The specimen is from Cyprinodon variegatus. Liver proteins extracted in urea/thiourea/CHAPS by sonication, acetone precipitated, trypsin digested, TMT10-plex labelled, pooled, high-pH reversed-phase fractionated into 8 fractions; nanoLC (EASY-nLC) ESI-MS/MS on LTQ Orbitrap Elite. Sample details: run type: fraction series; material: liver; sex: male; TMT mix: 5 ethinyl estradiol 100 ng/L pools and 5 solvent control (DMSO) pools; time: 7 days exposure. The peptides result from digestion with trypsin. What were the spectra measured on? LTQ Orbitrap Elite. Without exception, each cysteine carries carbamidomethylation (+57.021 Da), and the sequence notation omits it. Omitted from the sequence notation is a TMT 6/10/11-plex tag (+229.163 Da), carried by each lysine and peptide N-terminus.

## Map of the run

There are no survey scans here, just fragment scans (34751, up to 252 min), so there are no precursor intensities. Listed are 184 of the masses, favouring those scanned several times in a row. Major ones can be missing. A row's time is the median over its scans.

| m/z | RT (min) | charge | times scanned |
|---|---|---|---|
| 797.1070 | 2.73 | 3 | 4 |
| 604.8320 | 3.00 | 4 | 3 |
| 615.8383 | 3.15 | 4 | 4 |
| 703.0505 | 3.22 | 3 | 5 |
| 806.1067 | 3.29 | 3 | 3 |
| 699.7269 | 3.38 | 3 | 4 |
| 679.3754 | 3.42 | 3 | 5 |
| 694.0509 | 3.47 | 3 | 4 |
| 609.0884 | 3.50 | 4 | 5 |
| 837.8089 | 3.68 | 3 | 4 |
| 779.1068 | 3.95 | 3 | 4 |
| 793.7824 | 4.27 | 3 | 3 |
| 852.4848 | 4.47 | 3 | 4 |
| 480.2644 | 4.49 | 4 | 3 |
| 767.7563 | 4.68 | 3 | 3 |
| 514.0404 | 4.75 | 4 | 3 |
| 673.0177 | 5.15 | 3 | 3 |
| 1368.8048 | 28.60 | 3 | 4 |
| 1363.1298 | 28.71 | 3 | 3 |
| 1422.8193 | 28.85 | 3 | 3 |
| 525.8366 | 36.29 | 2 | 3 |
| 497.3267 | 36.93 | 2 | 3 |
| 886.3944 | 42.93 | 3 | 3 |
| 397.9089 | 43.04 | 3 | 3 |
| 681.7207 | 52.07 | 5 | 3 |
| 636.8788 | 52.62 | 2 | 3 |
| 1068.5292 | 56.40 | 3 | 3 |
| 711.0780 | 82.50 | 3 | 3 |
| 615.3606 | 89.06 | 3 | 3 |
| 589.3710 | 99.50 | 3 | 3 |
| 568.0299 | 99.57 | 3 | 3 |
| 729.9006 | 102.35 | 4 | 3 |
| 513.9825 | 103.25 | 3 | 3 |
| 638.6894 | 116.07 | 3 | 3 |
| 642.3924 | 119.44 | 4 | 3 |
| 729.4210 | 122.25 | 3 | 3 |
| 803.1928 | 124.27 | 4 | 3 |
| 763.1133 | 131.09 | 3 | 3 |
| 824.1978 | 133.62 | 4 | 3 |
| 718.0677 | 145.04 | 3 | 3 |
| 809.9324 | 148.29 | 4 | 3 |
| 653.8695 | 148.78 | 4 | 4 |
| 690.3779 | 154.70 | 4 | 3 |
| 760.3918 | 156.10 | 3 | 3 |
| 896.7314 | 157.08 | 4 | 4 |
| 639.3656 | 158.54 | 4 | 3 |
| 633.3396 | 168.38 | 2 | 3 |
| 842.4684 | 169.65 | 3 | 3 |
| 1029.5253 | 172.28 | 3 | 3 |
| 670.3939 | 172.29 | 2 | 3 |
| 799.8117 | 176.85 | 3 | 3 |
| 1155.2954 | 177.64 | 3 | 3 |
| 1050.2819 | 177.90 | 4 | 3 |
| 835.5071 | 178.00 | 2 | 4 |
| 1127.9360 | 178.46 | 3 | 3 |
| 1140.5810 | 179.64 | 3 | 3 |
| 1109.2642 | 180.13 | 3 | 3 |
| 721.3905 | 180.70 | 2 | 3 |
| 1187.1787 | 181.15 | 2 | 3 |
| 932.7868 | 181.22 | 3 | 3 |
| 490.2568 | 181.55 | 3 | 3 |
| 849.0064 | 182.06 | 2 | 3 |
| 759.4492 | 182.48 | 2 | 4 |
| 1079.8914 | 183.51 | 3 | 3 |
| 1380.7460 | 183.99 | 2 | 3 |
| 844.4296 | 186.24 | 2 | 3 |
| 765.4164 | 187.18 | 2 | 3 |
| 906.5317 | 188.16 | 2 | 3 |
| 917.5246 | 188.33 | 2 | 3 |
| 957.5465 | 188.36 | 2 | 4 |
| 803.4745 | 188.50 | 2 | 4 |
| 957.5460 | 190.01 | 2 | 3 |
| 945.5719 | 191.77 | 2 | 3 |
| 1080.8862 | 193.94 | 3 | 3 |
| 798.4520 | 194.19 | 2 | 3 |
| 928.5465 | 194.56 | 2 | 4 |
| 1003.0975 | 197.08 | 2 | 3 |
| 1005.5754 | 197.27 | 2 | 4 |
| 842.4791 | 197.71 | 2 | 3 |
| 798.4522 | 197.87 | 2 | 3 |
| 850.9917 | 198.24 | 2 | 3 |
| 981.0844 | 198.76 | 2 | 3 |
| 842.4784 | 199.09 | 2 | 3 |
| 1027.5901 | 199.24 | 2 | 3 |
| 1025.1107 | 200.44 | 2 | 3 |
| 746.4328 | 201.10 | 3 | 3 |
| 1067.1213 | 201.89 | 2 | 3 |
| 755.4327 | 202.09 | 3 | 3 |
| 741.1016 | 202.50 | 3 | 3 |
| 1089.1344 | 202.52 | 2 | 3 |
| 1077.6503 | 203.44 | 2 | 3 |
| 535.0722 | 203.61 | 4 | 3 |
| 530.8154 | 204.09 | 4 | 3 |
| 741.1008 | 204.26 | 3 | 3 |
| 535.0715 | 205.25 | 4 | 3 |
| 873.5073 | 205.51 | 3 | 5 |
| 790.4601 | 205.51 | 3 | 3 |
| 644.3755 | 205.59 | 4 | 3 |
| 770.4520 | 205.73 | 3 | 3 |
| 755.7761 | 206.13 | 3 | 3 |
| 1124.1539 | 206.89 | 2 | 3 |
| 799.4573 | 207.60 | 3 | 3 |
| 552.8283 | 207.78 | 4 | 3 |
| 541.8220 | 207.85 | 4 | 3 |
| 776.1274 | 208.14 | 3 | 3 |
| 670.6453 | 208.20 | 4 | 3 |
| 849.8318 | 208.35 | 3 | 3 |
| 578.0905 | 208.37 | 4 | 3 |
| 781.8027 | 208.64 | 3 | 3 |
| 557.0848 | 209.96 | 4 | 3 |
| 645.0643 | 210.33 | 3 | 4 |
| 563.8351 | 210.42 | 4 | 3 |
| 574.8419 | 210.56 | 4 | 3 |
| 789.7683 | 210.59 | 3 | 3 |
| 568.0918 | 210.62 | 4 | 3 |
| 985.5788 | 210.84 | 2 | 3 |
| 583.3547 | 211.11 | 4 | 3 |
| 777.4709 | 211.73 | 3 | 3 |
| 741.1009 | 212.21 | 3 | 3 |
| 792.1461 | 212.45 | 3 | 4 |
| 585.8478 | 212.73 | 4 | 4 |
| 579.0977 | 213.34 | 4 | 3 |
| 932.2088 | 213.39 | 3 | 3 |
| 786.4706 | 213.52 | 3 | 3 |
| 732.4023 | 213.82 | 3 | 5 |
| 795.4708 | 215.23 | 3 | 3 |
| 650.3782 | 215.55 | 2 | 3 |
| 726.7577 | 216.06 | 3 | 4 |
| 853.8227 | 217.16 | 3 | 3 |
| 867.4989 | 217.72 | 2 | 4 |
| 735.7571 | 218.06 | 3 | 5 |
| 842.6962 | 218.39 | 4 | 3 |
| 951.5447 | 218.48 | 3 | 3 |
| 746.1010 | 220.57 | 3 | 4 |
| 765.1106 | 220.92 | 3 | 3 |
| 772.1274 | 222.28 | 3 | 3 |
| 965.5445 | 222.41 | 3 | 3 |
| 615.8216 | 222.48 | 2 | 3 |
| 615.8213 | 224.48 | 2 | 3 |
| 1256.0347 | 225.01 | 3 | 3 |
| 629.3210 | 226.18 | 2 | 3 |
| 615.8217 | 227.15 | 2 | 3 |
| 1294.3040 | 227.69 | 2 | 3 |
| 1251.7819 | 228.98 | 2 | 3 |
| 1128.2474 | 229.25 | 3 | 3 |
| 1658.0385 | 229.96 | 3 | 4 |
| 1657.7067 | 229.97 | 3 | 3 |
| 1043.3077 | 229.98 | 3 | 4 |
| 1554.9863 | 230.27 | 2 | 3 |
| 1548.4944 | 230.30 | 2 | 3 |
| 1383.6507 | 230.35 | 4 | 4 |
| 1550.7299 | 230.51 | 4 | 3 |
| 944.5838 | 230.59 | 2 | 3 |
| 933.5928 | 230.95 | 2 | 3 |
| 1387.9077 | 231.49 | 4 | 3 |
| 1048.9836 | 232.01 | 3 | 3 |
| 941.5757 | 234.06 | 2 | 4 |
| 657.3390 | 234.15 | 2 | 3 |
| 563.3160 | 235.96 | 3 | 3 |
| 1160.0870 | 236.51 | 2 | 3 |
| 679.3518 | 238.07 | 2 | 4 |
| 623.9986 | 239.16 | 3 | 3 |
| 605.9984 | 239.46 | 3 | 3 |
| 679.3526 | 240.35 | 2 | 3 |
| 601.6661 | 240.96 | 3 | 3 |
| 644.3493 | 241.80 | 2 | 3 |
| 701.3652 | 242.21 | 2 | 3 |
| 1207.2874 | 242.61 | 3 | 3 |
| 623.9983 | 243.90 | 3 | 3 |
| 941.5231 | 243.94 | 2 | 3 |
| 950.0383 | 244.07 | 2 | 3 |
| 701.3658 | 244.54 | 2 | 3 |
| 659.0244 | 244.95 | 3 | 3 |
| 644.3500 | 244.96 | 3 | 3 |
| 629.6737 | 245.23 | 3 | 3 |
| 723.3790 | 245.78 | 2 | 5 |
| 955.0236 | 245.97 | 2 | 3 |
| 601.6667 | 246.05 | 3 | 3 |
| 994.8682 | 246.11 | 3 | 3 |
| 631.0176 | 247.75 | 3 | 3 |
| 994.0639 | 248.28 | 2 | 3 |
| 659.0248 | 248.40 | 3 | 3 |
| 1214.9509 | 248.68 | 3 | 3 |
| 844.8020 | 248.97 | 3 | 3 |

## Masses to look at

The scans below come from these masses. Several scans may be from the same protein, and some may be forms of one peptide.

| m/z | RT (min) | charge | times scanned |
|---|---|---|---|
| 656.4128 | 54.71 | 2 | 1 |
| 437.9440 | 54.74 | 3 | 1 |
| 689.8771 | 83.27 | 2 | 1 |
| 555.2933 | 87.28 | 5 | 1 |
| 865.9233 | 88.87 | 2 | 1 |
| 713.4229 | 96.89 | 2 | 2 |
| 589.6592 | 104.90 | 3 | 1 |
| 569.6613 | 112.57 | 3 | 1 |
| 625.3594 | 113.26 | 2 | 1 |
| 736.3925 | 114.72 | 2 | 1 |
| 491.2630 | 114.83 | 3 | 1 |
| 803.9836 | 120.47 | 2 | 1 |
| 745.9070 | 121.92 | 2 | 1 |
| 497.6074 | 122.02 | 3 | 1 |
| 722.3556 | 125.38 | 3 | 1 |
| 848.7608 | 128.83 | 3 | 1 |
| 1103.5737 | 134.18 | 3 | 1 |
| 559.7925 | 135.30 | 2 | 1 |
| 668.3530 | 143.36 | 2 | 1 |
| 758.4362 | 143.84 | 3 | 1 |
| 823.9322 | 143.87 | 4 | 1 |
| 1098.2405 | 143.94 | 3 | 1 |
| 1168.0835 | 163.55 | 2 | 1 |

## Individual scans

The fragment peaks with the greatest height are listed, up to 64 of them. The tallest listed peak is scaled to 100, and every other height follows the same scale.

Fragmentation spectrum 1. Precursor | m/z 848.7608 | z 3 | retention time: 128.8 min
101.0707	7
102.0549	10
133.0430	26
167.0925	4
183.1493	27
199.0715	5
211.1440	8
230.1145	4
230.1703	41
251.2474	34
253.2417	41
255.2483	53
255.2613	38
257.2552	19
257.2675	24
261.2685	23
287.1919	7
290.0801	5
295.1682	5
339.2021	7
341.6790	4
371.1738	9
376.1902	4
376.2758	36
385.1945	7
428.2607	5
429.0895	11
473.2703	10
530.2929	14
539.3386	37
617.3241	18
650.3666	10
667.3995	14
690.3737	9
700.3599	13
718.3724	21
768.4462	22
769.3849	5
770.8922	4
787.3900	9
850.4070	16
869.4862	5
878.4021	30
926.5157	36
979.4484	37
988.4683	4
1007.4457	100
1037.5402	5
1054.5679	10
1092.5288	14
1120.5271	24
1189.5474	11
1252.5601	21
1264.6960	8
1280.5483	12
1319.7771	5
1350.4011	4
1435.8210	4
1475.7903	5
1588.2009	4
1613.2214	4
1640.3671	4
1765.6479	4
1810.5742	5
Shortlist:
- GWGSTCELCPLQGTTQYK, probability 0.99
Peak annotations: 101.0707 Imm-Q, 102.0549 Imm-E, 133.0430 Imm-C(cam), 183.1493 PL-CO internal, 211.1440 PL internal, 230.1145 TQ internal, 230.1703 cleaved tag, 287.1919 b1+, 290.0801 CE internal, 339.2021 PLQ internal, 371.1738 LCP internal, 376.2758 y1+, 473.2703 b2+, 530.2929 b3+, 539.3386 y2+, 617.3241 b4+, 650.3666 y3-NH3+, 667.3995 y3+, 690.3737 a5+, 700.3599 b5-H2O+, 718.3724 b5+, 768.4462 y4+, 850.4070 a6+, 869.4862 y5+, 878.4021 b6+, 926.5157 y6+, 979.4484 a7+, 1007.4457 b7+, 1037.5402 y7-NH3+, 1054.5679 y7+, 1092.5288 a8+, 1120.5271 b8+, 1252.5601 a9+, 1280.5483 b9+

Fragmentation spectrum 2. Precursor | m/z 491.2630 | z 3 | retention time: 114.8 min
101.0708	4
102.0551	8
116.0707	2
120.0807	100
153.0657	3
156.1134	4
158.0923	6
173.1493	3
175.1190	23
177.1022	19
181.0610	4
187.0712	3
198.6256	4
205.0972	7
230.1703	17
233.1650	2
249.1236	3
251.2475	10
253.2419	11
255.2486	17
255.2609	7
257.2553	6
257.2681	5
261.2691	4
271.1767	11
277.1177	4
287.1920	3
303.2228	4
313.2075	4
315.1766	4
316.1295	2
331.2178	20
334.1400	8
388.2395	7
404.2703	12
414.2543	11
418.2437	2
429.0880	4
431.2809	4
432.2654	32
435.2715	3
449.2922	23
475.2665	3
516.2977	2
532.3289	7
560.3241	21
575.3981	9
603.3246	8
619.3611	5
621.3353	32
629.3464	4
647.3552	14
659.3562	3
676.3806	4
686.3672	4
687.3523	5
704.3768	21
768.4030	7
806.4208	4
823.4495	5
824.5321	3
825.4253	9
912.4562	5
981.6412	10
Shortlist:
- TTQSGFEGFLR, probability 0.99
Peak annotations: 101.0708 Imm-Q, 102.0551 Imm-E, 120.0807 Imm-F, 158.0923 y1-NH3+, 175.1190 y1+, 177.1022 GF-CO internal, 187.0712 EG internal, 205.0972 GF internal, 230.1703 cleaved tag, 249.1236 FE-CO internal, 271.1767 y2-NH3+, 277.1177 FE internal, 303.2228 a1+, 316.1295 GFE-H2O internal, 331.2178 b1+, 334.1400 GFE internal, 404.2703 a2+, 414.2543 b2-H2O+, 418.2437 y3-NH3+, 432.2654 b2+, 435.2715 y3+, 475.2665 y4-NH3+, 532.3289 a3+, 560.3241 b3+, 603.3246 y5-H2O+, 619.3611 a4+, 621.3353 y5+, 629.3464 b4-H2O+, 647.3552 b4+, 676.3806 a5+, 686.3672 b5-H2O+, 687.3523 b5-NH3+, 704.3768 b5+, 768.4030 y6+, 825.4253 y7+, 912.4562 y8+

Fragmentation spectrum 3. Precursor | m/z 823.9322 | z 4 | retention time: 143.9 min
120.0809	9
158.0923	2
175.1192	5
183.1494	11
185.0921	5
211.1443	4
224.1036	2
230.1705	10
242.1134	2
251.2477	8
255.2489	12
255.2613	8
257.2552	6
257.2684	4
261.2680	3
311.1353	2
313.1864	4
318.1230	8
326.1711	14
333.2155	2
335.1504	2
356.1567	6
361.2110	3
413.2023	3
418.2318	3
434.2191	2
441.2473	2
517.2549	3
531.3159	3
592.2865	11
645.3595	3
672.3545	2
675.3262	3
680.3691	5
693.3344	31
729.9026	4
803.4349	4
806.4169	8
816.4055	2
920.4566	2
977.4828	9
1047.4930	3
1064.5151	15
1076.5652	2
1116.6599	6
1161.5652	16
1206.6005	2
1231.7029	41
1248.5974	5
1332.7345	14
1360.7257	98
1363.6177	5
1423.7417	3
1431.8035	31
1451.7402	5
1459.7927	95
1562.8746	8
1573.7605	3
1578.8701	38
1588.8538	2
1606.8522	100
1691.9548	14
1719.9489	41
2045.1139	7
Shortlist:
- MGLNNKDEVFLPLDSPSGNITGTVCR, probability 0.99
Peak annotations: 120.0809 Imm-F, 158.0923 y1-NH3+, 175.1192 y1+, 183.1494 LP-CO internal, 185.0921 SP internal, 211.1443 LP internal, 224.1036 PSG-H2O internal, 230.1705 cleaved tag, 242.1134 PSG internal, 318.1230 y2-NH3+, 326.1711 PLD internal, 333.2155 a1+, 335.1504 y2+, 356.1567 PSGN internal, 361.2110 b1+, 413.2023 PLDS internal, 418.2318 b2+, 434.2191 y3+, 517.2549 y4-H2O+, 531.3159 b3+, 592.2865 y5+, 645.3595 b4+, 672.3545 b8-NH3++, 675.3262 y6-H2O+, 693.3344 y6+, 806.4169 y7+, 920.4566 y8+, 977.4828 y9+, 1047.4930 y10-NH3+, 1064.5151 y10+, 1116.6599 b6+, 1161.5652 y11+, 1248.5974 y12+, 1332.7345 a8+, 1360.7257 b8+, 1363.6177 y13+, 1431.8035 a9+, 1459.7927 b9+, 1573.7605 y15+, 1578.8701 a10+, 1588.8538 b10-H2O+, 1606.8522 b10+, 1691.9548 a11+, 1719.9489 b11+, 2045.1139 b14+

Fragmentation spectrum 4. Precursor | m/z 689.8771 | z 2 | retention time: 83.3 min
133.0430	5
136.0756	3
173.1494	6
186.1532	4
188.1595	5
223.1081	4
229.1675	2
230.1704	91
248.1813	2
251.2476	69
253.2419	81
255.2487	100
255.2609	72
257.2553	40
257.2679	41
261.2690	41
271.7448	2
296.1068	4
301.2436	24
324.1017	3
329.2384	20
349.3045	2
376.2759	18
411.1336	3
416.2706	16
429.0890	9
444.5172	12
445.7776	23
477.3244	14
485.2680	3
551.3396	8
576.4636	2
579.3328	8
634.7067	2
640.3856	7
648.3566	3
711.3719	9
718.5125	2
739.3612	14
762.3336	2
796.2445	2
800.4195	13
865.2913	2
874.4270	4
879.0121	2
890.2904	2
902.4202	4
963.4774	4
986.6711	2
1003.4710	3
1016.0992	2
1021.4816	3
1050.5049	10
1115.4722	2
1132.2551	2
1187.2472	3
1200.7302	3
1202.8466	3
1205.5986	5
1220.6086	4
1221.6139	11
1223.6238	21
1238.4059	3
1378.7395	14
Shortlist:
- VSYCYTK, probability 0.99
Peak annotations: 133.0430 Imm-C(cam), 136.0756 Imm-Y, 230.1704 cleaved tag, 301.2436 a1+, 329.2384 b1+, 376.2759 y1+, 416.2706 b2+, 477.3244 y2+, 551.3396 a3+, 579.3328 b3+, 640.3856 y3+, 711.3719 a4+, 739.3612 b4+, 800.4195 y4+, 874.4270 a5+, 902.4202 b5+, 963.4774 y5+, 1003.4710 b6+, 1050.5049 y6+, 1378.7395 prec+

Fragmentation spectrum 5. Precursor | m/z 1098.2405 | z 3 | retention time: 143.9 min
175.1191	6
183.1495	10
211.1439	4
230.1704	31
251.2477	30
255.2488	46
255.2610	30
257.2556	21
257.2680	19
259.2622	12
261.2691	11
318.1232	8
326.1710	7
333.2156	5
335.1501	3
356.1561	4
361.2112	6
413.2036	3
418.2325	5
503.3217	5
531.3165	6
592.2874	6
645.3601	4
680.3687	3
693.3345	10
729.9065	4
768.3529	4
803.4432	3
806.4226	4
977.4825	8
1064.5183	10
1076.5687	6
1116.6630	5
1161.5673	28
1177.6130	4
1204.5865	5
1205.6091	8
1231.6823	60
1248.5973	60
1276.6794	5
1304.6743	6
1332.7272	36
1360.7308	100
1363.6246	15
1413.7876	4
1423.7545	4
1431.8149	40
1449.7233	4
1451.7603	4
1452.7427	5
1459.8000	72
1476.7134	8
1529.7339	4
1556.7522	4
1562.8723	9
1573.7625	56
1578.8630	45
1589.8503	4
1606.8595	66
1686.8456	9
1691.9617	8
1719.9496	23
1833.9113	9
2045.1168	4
The same neutral mass as scan 3, in a different charge state and at about the same time. The peaks in common include that scan's y6+, y7+, y9+, y10+, y11+, y12+, y13+ and y15+.
Shortlist:
- MGLNNKDEVFLPLDSPSGNITGTVCR, probability 0.99
Peak annotations: 175.1191 y1+, 183.1495 LP-CO internal, 211.1439 LP internal, 230.1704 cleaved tag, 318.1232 y2-NH3+, 326.1710 PLD internal, 333.2156 a1+, 335.1501 y2+, 356.1561 PSGN internal, 361.2112 b1+, 413.2036 PLDS internal, 418.2325 b2+, 503.3217 a3+, 531.3165 b3+, 592.2874 y5+, 645.3601 b4+, 693.3345 y6+, 806.4226 y7+, 977.4825 y9+, 1064.5183 y10+, 1116.6630 b6+, 1161.5673 y11+, 1231.6823 b7+, 1248.5973 y12+, 1332.7272 a8+, 1360.7308 b8+, 1363.6246 y13+, 1459.8000 b9+, 1476.7134 y14+, 1573.7625 y15+, 1578.8630 a10+, 1589.8503 b10-NH3+, 1606.8595 b10+, 1686.8456 y16+, 1691.9617 a11+, 1719.9496 b11+, 1833.9113 y17+, 2045.1168 b14+

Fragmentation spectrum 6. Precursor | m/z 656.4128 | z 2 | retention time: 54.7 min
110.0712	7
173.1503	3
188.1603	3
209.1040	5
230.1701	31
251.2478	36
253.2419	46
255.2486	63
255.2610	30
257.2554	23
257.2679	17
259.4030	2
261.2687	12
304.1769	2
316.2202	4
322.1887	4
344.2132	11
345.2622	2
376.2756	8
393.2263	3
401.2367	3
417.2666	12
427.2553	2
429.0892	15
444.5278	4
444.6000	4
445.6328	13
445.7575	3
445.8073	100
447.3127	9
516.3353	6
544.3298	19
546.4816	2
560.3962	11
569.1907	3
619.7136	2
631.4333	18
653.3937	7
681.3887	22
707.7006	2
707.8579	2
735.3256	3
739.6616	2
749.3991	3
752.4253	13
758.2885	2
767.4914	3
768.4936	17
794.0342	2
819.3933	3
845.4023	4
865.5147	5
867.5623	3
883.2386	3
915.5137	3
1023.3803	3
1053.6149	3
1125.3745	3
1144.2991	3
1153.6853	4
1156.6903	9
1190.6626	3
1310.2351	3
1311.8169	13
Shortlist:
- NTVHALAK, probability 0.99
Peak annotations: 110.0712 Imm-H, 230.1701 cleaved tag, 316.2202 y4++, 322.1887 HAL internal, 344.2132 b1+, 376.2756 y1+, 393.2263 HALA internal, 417.2666 a2+, 447.3127 y2+, 516.3353 a3+, 544.3298 b3+, 560.3962 y3+, 631.4333 y4+, 653.3937 a4+, 681.3887 b4+, 752.4253 b5+, 768.4936 y5+, 865.5147 b6+, 867.5623 y6+, 1311.8169 prec+

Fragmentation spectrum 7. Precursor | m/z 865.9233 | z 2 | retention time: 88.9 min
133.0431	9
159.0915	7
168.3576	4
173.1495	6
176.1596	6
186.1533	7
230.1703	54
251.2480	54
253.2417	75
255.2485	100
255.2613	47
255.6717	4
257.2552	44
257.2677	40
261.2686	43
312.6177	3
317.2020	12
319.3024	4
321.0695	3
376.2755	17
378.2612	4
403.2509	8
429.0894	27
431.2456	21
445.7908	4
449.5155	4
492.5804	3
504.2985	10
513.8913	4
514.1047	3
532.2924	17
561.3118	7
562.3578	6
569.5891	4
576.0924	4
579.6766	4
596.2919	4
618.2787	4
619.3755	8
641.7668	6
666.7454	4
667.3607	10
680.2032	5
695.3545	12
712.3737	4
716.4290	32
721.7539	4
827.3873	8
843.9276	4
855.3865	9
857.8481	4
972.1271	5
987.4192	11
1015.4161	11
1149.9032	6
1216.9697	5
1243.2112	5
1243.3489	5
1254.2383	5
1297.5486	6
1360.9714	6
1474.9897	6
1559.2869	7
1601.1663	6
Shortlist:
- SNTYCCPGWK, probability 0.99
Peak annotations: 133.0431 Imm-C(cam), 159.0915 Imm-W, 230.1703 cleaved tag, 317.2020 b1+, 376.2755 y1+, 403.2509 a2+, 431.2456 b2+, 504.2985 a3+, 532.2924 b3+, 562.3578 y2+, 619.3755 y3+, 667.3607 a4+, 695.3545 b4+, 716.4290 y4+, 827.3873 a5+, 855.3865 b5+, 987.4192 a6+, 1015.4161 b6+

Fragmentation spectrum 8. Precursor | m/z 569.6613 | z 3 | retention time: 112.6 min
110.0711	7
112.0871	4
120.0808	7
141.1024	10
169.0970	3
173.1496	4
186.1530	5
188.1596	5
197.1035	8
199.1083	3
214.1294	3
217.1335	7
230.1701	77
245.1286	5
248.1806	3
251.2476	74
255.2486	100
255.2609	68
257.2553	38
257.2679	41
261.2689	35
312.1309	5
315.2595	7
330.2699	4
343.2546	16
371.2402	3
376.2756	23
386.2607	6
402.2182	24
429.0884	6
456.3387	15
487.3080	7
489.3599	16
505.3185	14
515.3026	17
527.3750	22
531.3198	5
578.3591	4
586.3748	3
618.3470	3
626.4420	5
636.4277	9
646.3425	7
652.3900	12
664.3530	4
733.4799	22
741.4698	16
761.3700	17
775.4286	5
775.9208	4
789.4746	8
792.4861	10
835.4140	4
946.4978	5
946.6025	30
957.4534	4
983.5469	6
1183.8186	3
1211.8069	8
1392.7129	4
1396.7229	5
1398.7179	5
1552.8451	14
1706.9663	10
Shortlist:
- GDLMN[+0.9840]GRPFLK, probability 0.99
Peak annotations: 112.0871 Imm-R-NH3, 120.0808 Imm-F, 230.1701 cleaved tag, 376.2756 y1+, 402.2182 b2+, 487.3080 a3+, 489.3599 y2+, 515.3026 b3+, 531.3198 y7++, 618.3470 a4+, 636.4277 y3+, 646.3425 b4+, 733.4799 y4+, 761.3700 b5+, 946.6025 y6+, 1706.9663 prec+

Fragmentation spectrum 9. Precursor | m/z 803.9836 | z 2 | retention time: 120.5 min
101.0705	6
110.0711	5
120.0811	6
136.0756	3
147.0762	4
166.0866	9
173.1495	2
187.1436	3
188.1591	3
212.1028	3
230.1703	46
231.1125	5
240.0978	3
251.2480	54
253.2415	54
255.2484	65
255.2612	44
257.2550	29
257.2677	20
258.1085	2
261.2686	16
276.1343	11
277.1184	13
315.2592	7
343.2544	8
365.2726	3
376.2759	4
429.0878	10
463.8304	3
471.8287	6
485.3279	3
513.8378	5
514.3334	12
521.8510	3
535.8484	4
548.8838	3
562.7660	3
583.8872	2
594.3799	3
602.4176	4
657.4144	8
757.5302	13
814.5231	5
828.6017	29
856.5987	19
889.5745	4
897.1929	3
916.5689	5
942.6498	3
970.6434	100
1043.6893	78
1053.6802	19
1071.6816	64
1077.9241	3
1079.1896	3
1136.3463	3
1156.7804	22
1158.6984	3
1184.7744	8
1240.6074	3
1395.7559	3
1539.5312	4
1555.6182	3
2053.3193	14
Shortlist:
- IKGVNTIEQF, probability 0.99
Peak annotations: 101.0705 Imm-Q, 120.0811 Imm-F, 166.0866 y1+, 230.1703 cleaved tag, 276.1343 y2-H2O+, 277.1184 y2-NH3+, 315.2592 a1+, 343.2544 b1+, 583.8872 b7-H2O++, 657.4144 b8++, 757.5302 b3+, 828.6017 a4+, 856.5987 b4+, 942.6498 a5+, 970.6434 b5+, 1043.6893 a6+, 1053.6802 b6-H2O+, 1071.6816 b6+, 1156.7804 a7+, 1184.7744 b7+

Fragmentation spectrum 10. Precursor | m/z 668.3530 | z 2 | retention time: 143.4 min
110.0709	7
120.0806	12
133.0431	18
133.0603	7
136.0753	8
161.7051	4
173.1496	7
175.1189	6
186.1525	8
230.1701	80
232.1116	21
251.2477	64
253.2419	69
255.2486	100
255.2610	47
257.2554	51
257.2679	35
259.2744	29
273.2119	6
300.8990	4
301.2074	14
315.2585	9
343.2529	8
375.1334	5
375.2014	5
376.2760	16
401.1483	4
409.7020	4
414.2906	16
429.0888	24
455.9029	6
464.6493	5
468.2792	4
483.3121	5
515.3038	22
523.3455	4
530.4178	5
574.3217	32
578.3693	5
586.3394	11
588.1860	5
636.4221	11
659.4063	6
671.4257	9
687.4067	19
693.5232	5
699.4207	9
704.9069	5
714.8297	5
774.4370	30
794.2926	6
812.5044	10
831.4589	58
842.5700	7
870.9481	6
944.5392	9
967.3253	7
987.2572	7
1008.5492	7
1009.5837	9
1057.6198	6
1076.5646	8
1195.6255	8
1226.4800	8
Shortlist:
- AICLSGICVN, probability 0.99
Peak annotations: 133.0431 Imm-C(cam), 133.0603 y1+, 230.1701 cleaved tag, 273.2119 a1+, 301.2074 b1+, 375.1334 y3-NH3+, 414.2906 b2+, 574.3217 b3+, 659.4063 a4+, 687.4067 b4+, 774.4370 b5+, 831.4589 b6+, 944.5392 b7+

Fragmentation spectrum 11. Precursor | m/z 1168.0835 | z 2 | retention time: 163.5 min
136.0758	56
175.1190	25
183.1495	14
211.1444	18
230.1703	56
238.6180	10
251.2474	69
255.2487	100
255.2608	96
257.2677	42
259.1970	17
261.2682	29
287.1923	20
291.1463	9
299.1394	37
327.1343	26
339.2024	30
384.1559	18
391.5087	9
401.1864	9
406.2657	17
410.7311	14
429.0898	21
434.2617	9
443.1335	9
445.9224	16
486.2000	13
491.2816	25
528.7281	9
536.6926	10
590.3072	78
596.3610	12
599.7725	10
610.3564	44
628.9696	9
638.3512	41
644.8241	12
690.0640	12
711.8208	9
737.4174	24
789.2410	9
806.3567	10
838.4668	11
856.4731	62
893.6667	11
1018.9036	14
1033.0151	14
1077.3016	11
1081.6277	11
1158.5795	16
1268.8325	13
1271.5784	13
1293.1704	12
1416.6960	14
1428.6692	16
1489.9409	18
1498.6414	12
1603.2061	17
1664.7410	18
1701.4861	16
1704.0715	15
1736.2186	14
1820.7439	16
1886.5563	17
Shortlist:
- GFGFVTYSSVQEVDAAMAAR, probability 0.90
Peak annotations: 136.0758 Imm-Y, 175.1190 y1+, 230.1703 cleaved tag, 259.1970 a1+, 287.1923 b1+, 406.2657 a2+, 434.2617 b2+, 491.2816 b3+, 590.3072 y6+, 610.3564 a4+, 638.3512 b4+, 737.4174 b5+, 838.4668 b6+

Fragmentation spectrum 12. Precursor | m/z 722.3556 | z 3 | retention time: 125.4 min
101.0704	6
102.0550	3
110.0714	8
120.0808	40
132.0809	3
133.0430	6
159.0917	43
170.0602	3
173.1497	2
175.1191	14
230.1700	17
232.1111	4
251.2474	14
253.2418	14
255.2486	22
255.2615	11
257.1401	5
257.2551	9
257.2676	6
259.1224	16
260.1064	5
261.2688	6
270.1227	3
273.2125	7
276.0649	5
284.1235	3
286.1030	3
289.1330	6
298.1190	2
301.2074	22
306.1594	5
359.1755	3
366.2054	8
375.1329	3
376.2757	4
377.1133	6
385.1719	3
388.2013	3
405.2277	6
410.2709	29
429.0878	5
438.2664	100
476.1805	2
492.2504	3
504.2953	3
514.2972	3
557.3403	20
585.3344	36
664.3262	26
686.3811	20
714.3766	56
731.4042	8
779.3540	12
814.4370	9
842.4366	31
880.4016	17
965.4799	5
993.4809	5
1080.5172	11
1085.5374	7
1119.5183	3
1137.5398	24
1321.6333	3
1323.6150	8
Shortlist:
- AHFEQWGSLTDCVVMR, probability 0.99
Peak annotations: 101.0704 Imm-Q, 102.0550 Imm-E, 110.0714 Imm-H, 120.0808 Imm-F, 133.0430 Imm-C(cam), 159.0917 Imm-W, 175.1191 y1+, 230.1700 cleaved tag, 232.1111 CV-CO internal, 260.1064 CV internal, 273.2125 a1+, 276.0649 DC internal, 289.1330 y2-NH3+, 301.2074 b1+, 306.1594 y2+, 359.1755 CVV internal, 375.1329 DCV internal, 377.1133 TDC internal, 388.2013 y3-NH3+, 405.2277 y3+, 410.2709 a2+, 438.2664 b2+, 476.1805 TDCV internal, 504.2953 y4+, 557.3403 a3+, 585.3344 b3+, 664.3262 y5+, 686.3811 a4+, 714.3766 b4+, 779.3540 y6+, 814.4370 a5+, 842.4366 b5+, 880.4016 y7+, 993.4809 y8+, 1080.5172 y9+, 1085.5374 b7+, 1119.5183 y10-H2O+, 1137.5398 y10+, 1323.6150 y11+

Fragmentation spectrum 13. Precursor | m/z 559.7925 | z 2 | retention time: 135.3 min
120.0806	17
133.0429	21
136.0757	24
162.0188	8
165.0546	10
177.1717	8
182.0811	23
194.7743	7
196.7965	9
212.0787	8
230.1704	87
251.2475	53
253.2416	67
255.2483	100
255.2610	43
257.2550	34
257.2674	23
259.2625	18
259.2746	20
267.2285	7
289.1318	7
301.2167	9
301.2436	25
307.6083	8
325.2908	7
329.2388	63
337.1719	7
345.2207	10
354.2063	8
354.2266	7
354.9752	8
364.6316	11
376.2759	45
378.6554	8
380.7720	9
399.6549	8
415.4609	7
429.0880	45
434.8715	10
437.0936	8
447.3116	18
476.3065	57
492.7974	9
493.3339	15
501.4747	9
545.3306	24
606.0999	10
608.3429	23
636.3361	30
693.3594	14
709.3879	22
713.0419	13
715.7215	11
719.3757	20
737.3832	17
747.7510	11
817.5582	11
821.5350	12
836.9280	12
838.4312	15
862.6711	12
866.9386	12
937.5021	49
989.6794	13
Shortlist:
- VFCTTVY, probability 0.98
Peak annotations: 120.0806 Imm-F, 133.0429 Imm-C(cam), 136.0757 Imm-Y, 182.0811 y1+, 230.1704 cleaved tag, 301.2436 a1+, 329.2388 b1+, 476.3065 b2+, 608.3429 a3+, 636.3361 b3+, 709.3879 a4+, 719.3757 b4-H2O+, 737.3832 b4+, 838.4312 b5+, 937.5021 b6+

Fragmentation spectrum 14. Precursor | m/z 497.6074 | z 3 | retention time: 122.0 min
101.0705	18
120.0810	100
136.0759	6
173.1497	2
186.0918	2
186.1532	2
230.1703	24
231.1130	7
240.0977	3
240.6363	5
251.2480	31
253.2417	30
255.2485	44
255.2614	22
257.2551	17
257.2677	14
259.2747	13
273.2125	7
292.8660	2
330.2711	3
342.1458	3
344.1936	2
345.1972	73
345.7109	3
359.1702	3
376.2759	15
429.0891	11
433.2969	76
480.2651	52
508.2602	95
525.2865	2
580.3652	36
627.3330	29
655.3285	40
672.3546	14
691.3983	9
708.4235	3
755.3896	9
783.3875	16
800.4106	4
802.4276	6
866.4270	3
Shortlist:
- DYFQQFGK, probability 0.99
Peak annotations: 101.0705 Imm-Q, 120.0810 Imm-F, 136.0759 Imm-Y, 230.1703 cleaved tag, 345.1972 b1+, 376.2759 y1+, 433.2969 y2+, 480.2651 a2+, 508.2602 b2+, 580.3652 y3+, 627.3330 a3+, 655.3285 b3+, 691.3983 y4-NH3+, 708.4235 y4+, 755.3896 a4+, 783.3875 b4+

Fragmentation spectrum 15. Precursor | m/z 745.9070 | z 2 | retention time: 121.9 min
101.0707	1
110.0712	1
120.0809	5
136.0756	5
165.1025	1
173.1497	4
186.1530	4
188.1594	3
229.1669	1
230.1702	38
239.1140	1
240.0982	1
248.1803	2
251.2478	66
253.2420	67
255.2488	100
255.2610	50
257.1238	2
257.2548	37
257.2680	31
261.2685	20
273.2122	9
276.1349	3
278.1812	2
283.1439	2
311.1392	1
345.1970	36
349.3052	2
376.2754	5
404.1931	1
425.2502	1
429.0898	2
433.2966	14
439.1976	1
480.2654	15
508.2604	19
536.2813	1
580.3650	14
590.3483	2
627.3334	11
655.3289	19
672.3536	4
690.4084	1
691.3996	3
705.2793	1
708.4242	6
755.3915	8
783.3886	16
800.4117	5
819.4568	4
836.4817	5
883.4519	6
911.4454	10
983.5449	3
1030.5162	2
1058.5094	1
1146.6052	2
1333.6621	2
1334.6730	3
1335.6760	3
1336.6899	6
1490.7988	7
The same neutral mass as scan 14, in a different charge state and at about the same time. Recurring here: that scan's b1+, b2+, b3+, b4+, y1+, y2+, y3+ and y4+.
Shortlist:
- DYFQQFGK, probability 0.99
Peak annotations: 101.0707 Imm-Q, 120.0809 Imm-F, 136.0756 Imm-Y, 230.1702 cleaved tag, 345.1970 b1+, 376.2754 y1+, 404.1931 FQQ internal, 433.2966 y2+, 439.1976 YFQ internal, 480.2654 a2+, 508.2604 b2+, 580.3650 y3+, 627.3334 a3+, 655.3289 b3+, 690.4084 y4-H2O+, 691.3996 y4-NH3+, 708.4242 y4+, 755.3915 a4+, 783.3886 b4+, 819.4568 y5-NH3+, 836.4817 y5+, 883.4519 a5+, 911.4454 b5+, 983.5449 y6+, 1030.5162 a6+, 1058.5094 b6+, 1146.6052 y7+, 1490.7988 prec+

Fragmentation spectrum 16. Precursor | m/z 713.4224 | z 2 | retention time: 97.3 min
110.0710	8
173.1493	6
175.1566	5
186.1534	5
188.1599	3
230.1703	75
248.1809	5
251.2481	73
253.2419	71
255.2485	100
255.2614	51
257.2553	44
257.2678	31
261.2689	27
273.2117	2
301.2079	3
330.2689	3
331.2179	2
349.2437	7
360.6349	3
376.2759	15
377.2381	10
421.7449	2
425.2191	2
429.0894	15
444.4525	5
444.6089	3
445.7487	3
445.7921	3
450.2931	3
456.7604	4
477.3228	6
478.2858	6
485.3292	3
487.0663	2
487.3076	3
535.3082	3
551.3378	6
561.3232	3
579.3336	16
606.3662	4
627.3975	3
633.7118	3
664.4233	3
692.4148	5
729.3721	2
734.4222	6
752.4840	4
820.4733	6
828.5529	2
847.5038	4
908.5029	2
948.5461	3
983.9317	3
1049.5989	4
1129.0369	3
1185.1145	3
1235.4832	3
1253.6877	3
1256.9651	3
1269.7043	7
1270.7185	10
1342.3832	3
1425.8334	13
Shortlist:
- FTTLQETK, probability 0.90
Peak annotations: 230.1703 cleaved tag, 349.2437 a1+, 376.2759 y1+, 377.2381 b1+, 450.2931 a2+, 477.3228 y2+, 478.2858 b2+, 551.3378 a3+, 561.3232 b3-H2O+, 579.3336 b3+, 606.3662 y3+, 664.4233 a4+, 692.4148 b4+, 734.4222 y4+, 820.4733 b5+, 847.5038 y5+, 948.5461 y6+, 1049.5989 y7+, 1425.8334 prec+

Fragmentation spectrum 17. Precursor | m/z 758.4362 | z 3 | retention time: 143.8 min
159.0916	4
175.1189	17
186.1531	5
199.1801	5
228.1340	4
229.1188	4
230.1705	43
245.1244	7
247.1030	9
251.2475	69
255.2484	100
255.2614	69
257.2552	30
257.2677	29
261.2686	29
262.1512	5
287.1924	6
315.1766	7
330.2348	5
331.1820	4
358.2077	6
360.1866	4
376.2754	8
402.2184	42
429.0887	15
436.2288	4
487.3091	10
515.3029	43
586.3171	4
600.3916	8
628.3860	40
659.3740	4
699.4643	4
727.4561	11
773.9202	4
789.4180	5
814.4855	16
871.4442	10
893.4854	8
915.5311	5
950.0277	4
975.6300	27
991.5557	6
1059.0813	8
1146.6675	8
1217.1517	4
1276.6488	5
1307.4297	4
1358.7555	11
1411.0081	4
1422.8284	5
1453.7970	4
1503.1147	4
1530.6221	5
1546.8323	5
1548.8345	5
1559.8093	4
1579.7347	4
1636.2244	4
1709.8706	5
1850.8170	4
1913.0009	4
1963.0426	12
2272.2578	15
Shortlist:
- GDIIVSTPDKWDILSR, probability 0.99
Peak annotations: 159.0916 Imm-W, 175.1189 y1+, 230.1705 cleaved tag, 245.1244 y2-NH3+, 262.1512 y2+, 287.1924 b1+, 358.2077 y3-NH3+, 402.2184 b2+, 487.3091 a3+, 515.3029 b3+, 586.3171 y5-NH3+, 600.3916 a4+, 628.3860 b4+, 659.3740 DKW internal, 727.4561 b5+, 773.9202 y11++, 789.4180 y6+, 814.4855 b6+, 871.4442 PDKWD internal, 893.4854 b12++, 915.5311 b7+, 950.0277 b13++, 1146.6675 y7+, 1358.7555 y9+, 1546.8323 y11+

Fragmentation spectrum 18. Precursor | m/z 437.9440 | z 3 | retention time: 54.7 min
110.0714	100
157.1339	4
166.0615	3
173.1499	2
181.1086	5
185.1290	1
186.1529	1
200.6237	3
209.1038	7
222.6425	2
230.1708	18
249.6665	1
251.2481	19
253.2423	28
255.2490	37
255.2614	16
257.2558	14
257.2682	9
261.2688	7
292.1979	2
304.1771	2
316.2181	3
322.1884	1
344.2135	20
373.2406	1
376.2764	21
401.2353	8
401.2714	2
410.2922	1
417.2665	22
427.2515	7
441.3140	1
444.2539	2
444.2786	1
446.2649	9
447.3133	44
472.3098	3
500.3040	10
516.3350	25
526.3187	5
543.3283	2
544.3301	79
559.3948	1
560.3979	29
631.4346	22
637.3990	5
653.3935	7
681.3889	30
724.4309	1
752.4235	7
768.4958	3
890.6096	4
The same neutral mass as scan 6, in a different charge state and at about the same time. Recurring here: that scan's b4+, b5+, y1+, y2+, y3+, y4+, y4++ and y5+.
Shortlist:
- NTVHALAK, probability 0.99
Peak annotations: 110.0714 Imm-H, 157.1339 AL-CO internal, 181.1086 HA-CO internal, 185.1290 AL internal, 209.1038 HA internal, 230.1708 cleaved tag, 316.2181 y4++, 322.1884 HAL internal, 344.2135 b1+, 376.2764 y1+, 417.2665 a2+, 427.2515 b2-H2O+, 447.3133 y2+, 516.3350 a3+, 526.3187 b3-H2O+, 544.3301 b3+, 560.3979 y3+, 631.4346 y4+, 653.3935 a4+, 681.3889 b4+, 724.4309 a5+, 752.4235 b5+, 768.4958 y5+

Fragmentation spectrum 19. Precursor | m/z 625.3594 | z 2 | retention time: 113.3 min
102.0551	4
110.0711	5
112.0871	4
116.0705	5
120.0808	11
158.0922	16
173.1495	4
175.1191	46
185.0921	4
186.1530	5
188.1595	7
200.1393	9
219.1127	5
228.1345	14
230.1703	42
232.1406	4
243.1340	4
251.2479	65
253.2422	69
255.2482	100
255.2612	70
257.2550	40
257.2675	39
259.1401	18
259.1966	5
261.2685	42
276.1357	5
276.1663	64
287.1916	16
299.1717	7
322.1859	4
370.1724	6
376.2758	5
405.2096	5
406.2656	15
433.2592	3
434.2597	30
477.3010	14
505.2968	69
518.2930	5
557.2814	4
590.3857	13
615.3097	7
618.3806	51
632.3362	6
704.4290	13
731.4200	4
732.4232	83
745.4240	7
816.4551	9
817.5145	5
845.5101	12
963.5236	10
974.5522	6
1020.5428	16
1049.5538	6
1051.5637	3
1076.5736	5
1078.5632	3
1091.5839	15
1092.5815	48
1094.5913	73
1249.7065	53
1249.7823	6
Shortlist:
- GFALNLETR, probability 0.99
Peak annotations: 102.0551 Imm-E, 112.0871 Imm-R-NH3, 120.0808 Imm-F, 158.0922 y1-NH3+, 175.1191 y1+, 230.1703 cleaved tag, 259.1401 y2-NH3+, 259.1966 a1+, 276.1663 y2+, 287.1916 b1+, 299.1717 ALN internal, 405.2096 y3+, 406.2656 a2+, 434.2597 b2+, 477.3010 a3+, 505.2968 b3+, 518.2930 y4+, 590.3857 a4+, 615.3097 y5-NH3+, 618.3806 b4+, 632.3362 y5+, 704.4290 a5+, 732.4232 b5+, 745.4240 y6+, 816.4551 y7+, 817.5145 a6+, 845.5101 b6+, 963.5236 y8+, 974.5522 b7+, 1249.7065 prec+

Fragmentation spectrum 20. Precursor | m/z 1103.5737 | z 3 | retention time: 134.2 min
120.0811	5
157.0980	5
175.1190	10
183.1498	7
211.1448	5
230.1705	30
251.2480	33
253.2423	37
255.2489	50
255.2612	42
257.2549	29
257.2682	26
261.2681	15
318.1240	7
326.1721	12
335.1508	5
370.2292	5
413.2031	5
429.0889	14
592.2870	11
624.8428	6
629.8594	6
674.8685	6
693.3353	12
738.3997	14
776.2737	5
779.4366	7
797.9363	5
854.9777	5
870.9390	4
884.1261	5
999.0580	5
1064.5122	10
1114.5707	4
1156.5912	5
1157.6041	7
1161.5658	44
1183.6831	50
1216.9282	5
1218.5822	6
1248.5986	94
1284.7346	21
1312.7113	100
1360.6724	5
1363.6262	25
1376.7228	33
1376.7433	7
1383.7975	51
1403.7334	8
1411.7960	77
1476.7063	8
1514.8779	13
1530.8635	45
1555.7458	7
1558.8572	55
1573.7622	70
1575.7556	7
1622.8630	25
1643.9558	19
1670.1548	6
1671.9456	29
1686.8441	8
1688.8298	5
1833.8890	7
Relative to scan 3, this peptide measures about 16.00 Da heavier. Shared peaks include that scan's y2+, y5+, y6+, y10+, y11+, y12+, y13+ and y15+. Shifted by that mass: scan 3's b8+ to 1376.7228, b10+ to 1622.8630.
Shortlist:
- M[+15.9949]GLNNKDEVFLPLDSPSGNITGTVCR, probability 0.99
Peak annotations: 120.0811 Imm-F, 175.1190 y1+, 230.1705 cleaved tag, 318.1240 y2-NH3+, 326.1721 PLD internal, 335.1508 y2+, 370.2292 b2-CH4SO+, 413.2031 PLDS internal, 592.2870 y5+, 693.3353 y6+, 738.3997 b9++, 1064.5122 y10+, 1157.6041 b17-H2O++, 1161.5658 y11+, 1183.6831 b7-CH4SO+, 1248.5986 y12+, 1363.6262 y13+, 1376.7228 b8+, 1411.7960 b9-CH4SO+, 1476.7063 y14+, 1555.7458 y15-H2O+, 1558.8572 b10-CH4SO+, 1573.7622 y15+, 1622.8630 b10+, 1671.9456 b11-CH4SO+, 1686.8441 y16+

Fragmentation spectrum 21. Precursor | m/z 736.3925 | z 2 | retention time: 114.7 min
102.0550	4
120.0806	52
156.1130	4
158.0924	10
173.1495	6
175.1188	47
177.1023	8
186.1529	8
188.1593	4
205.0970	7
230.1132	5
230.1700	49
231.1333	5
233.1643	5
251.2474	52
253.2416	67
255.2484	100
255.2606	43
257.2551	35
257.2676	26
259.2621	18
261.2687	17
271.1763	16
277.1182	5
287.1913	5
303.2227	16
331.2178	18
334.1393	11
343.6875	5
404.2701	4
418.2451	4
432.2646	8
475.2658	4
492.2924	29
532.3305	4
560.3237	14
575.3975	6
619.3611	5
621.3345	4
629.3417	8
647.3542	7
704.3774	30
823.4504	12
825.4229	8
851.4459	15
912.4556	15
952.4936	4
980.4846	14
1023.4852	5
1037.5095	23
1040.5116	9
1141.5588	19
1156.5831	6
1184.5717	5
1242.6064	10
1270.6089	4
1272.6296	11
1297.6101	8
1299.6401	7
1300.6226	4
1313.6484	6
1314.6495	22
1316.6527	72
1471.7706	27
The same neutral mass as scan 2, at another charge and at about the same time. Recurring here: scan 2's b2+, b3+, b4+, b5+, y1+, y5+, y7+ and y8+.
Shortlist:
- TTQSGFEGFLR, probability 0.99
Peak annotations: 102.0550 Imm-E, 120.0806 Imm-F, 158.0924 y1-NH3+, 175.1188 y1+, 230.1700 cleaved tag, 271.1763 y2-NH3+, 303.2227 a1+, 331.2178 b1+, 334.1393 GFE internal, 404.2701 a2+, 418.2451 y3-NH3+, 432.2646 b2+, 475.2658 y4-NH3+, 492.2924 y4+, 532.3305 a3+, 560.3237 b3+, 619.3611 a4+, 621.3345 y5+, 629.3417 b4-H2O+, 647.3542 b4+, 704.3774 b5+, 823.4504 a6+, 825.4229 y7+, 851.4459 b6+, 912.4556 y8+, 952.4936 a7+, 980.4846 b7+, 1023.4852 y9-NH3+, 1037.5095 b8+, 1040.5116 y9+, 1141.5588 y10+, 1156.5831 a9+, 1184.5717 b9+, 1471.7706 prec+

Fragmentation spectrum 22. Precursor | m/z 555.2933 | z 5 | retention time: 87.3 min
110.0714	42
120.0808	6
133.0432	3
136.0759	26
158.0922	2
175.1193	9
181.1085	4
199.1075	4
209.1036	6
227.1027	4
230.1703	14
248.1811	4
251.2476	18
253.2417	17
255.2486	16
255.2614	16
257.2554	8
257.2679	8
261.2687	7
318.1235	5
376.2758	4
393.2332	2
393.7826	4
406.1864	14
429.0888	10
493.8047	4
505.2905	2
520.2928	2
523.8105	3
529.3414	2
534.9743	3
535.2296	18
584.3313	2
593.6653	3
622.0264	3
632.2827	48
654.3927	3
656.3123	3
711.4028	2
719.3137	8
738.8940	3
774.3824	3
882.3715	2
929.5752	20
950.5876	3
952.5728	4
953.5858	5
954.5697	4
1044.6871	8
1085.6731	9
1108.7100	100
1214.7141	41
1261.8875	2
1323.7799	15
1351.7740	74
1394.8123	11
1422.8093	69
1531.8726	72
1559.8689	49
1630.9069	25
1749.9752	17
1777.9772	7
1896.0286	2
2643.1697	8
Shortlist:
- LNKN[+0.9840]GVEHAHAFIYSPEACR, probability 0.90
- LN[+0.9840]KNGVEHAHAFIYSPEACR, probability 0.10
Positional isomers that this scan does not fully resolve.
Peak annotations (top candidate): 110.0714 Imm-H, 120.0808 Imm-F, 133.0432 Imm-C(cam), 136.0759 Imm-Y, 158.0922 y1-NH3+, 175.1193 y1+, 181.1085 HA-CO internal, 199.1075 PE-CO internal, 209.1036 HA internal, 227.1027 PE internal, 230.1703 cleaved tag, 318.1235 y2-NH3+, 406.1864 y3+, 493.8047 b5++, 535.2296 y4+, 632.2827 y5+, 719.3137 y6+, 882.3715 y7+, 929.5752 b4+, 1085.6731 b6+, 1214.7141 b7+, 1323.7799 a8+, 1351.7740 b8+, 1394.8123 a9+, 1422.8093 b9+, 1531.8726 a10+, 1559.8689 b10+, 1630.9069 b11+, 1749.9752 a12+, 1777.9772 b12+

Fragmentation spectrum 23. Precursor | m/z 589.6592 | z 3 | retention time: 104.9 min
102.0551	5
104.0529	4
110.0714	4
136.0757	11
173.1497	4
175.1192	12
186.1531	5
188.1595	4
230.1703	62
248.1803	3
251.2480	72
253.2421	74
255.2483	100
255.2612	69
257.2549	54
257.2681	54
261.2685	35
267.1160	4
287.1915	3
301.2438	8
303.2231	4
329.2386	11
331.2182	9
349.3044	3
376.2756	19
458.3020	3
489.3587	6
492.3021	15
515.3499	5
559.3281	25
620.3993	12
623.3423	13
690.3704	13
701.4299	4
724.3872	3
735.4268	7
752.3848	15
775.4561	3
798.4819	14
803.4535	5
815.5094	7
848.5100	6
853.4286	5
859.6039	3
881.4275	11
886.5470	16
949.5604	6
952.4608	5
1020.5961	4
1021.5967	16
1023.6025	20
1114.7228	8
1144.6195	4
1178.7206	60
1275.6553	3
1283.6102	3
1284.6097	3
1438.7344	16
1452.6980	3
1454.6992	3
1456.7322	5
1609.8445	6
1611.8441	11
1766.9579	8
Shortlist:
- VYMEEAPWKR, probability 0.99
Peak annotations: 102.0551 Imm-E, 104.0529 Imm-M, 136.0757 Imm-Y, 175.1192 y1+, 230.1703 cleaved tag, 301.2438 a1+, 329.2386 b1+, 492.3021 b2+, 515.3499 y2-NH3+, 623.3423 b3+, 701.4299 y3-NH3+, 724.3872 a4+, 752.3848 b4+, 798.4819 y4-NH3+, 815.5094 y4+, 853.4286 a5+, 881.4275 b5+, 886.5470 y5+, 952.4608 b6+, 1438.7344 y9+, 1766.9579 prec+

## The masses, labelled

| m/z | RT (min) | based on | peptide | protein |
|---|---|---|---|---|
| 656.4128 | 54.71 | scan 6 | NTVHALAK | Uricase (A0A3Q2CAG1) |
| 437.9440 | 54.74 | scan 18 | NTVHALAK | Uricase (A0A3Q2CAG1) |
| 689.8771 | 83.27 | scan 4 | VSYCYTK | Fibrillin-1 (A0A3Q2E0A0) |
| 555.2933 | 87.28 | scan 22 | LNKN[+0.9840]GVEHAHAFIYSPEACR (site uncertain) | Uricase (A0A3Q2CAG1) |
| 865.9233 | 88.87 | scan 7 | SNTYCCPGWK | Fibrillin-1 (A0A3Q2E0A0) |
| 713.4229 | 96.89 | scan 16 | FTTLQETK | Uricase (A0A3Q2CAG1) |
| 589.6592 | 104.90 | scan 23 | VYMEEAPWKR | Uricase (A0A3Q2CAG1) |
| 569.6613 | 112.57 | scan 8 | GDLMN[+0.9840]GRPFLK | Fibrillin-1 (A0A3Q2E0A0) |
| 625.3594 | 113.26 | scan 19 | GFALNLETR | Fibrillin-1 (A0A3Q2E0A0) |
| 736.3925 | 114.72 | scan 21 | TTQSGFEGFLR | Uricase (A0A3Q2CAG1) |
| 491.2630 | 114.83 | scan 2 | TTQSGFEGFLR | Uricase (A0A3Q2CAG1) |
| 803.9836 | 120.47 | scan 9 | IKGVNTIEQF | Uricase (A0A3Q2CAG1) |
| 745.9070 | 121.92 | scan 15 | DYFQQFGK | Heterogeneous nuclear ribonucleoprotein A1a (A0A3Q2CX48) |
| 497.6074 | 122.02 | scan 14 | DYFQQFGK | Heterogeneous nuclear ribonucleoprotein A1a (A0A3Q2CX48) |
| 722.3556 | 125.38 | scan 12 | AHFEQWGSLTDCVVMR | Heterogeneous nuclear ribonucleoprotein A1a (A0A3Q2CX48) |
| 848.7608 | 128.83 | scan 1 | GWGSTCELCPLQGTTQYK | Fibrillin-1 (A0A3Q2E0A0) |
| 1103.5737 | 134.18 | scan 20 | M[+15.9949]GLNNKDEVFLPLDSPSGNITGTVCR | Uricase (A0A3Q2CAG1) |
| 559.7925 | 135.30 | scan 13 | VFCTTVY | Uricase (A0A3Q2CAG1) |
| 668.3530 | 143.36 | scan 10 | AICLSGICVN | Fibrillin-1 (A0A3Q2E0A0) |
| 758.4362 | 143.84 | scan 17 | GDIIVSTPDKWDILSR | U5 small nuclear ribonucleoprotein 200 kDa helicase (A0A3Q2D8B3) |
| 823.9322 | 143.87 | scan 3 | MGLNNKDEVFLPLDSPSGNITGTVCR | Uricase (A0A3Q2CAG1) |
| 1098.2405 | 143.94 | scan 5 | MGLNNKDEVFLPLDSPSGNITGTVCR | Uricase (A0A3Q2CAG1) |
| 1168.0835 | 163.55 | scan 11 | GFGFVTYSSVQEVDAAMAAR | Heterogeneous nuclear ribonucleoprotein A1a (A0A3Q2CX48) |

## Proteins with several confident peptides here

- Scans 1, 4, 7, 8, 10 and 19: 6 peptides of Fibrillin-1 (A0A3Q2E0A0). These scans cover residues 25-34, 1001-1011, 1477-1486, 1619-1627, 2040-2046 and 2341-2358 of its 2829 residues.
- Scans 2, 3, 5, 6, 9, 13, 16, 18, 20, 21, 22 and 23: 8 peptides of Uricase (A0A3Q2CAG1). These scans cover residues 50-67, 87-116, 142-152, 155-162, 165-171 and 232-257 of its 263 residues.
- Scans 11, 12, 14 and 15: 3 peptides of Heterogeneous nuclear ribonucleoprotein A1a (A0A3Q2CX48). These scans cover residues 31-46, 55-74 and 122-129 of its 338 residues.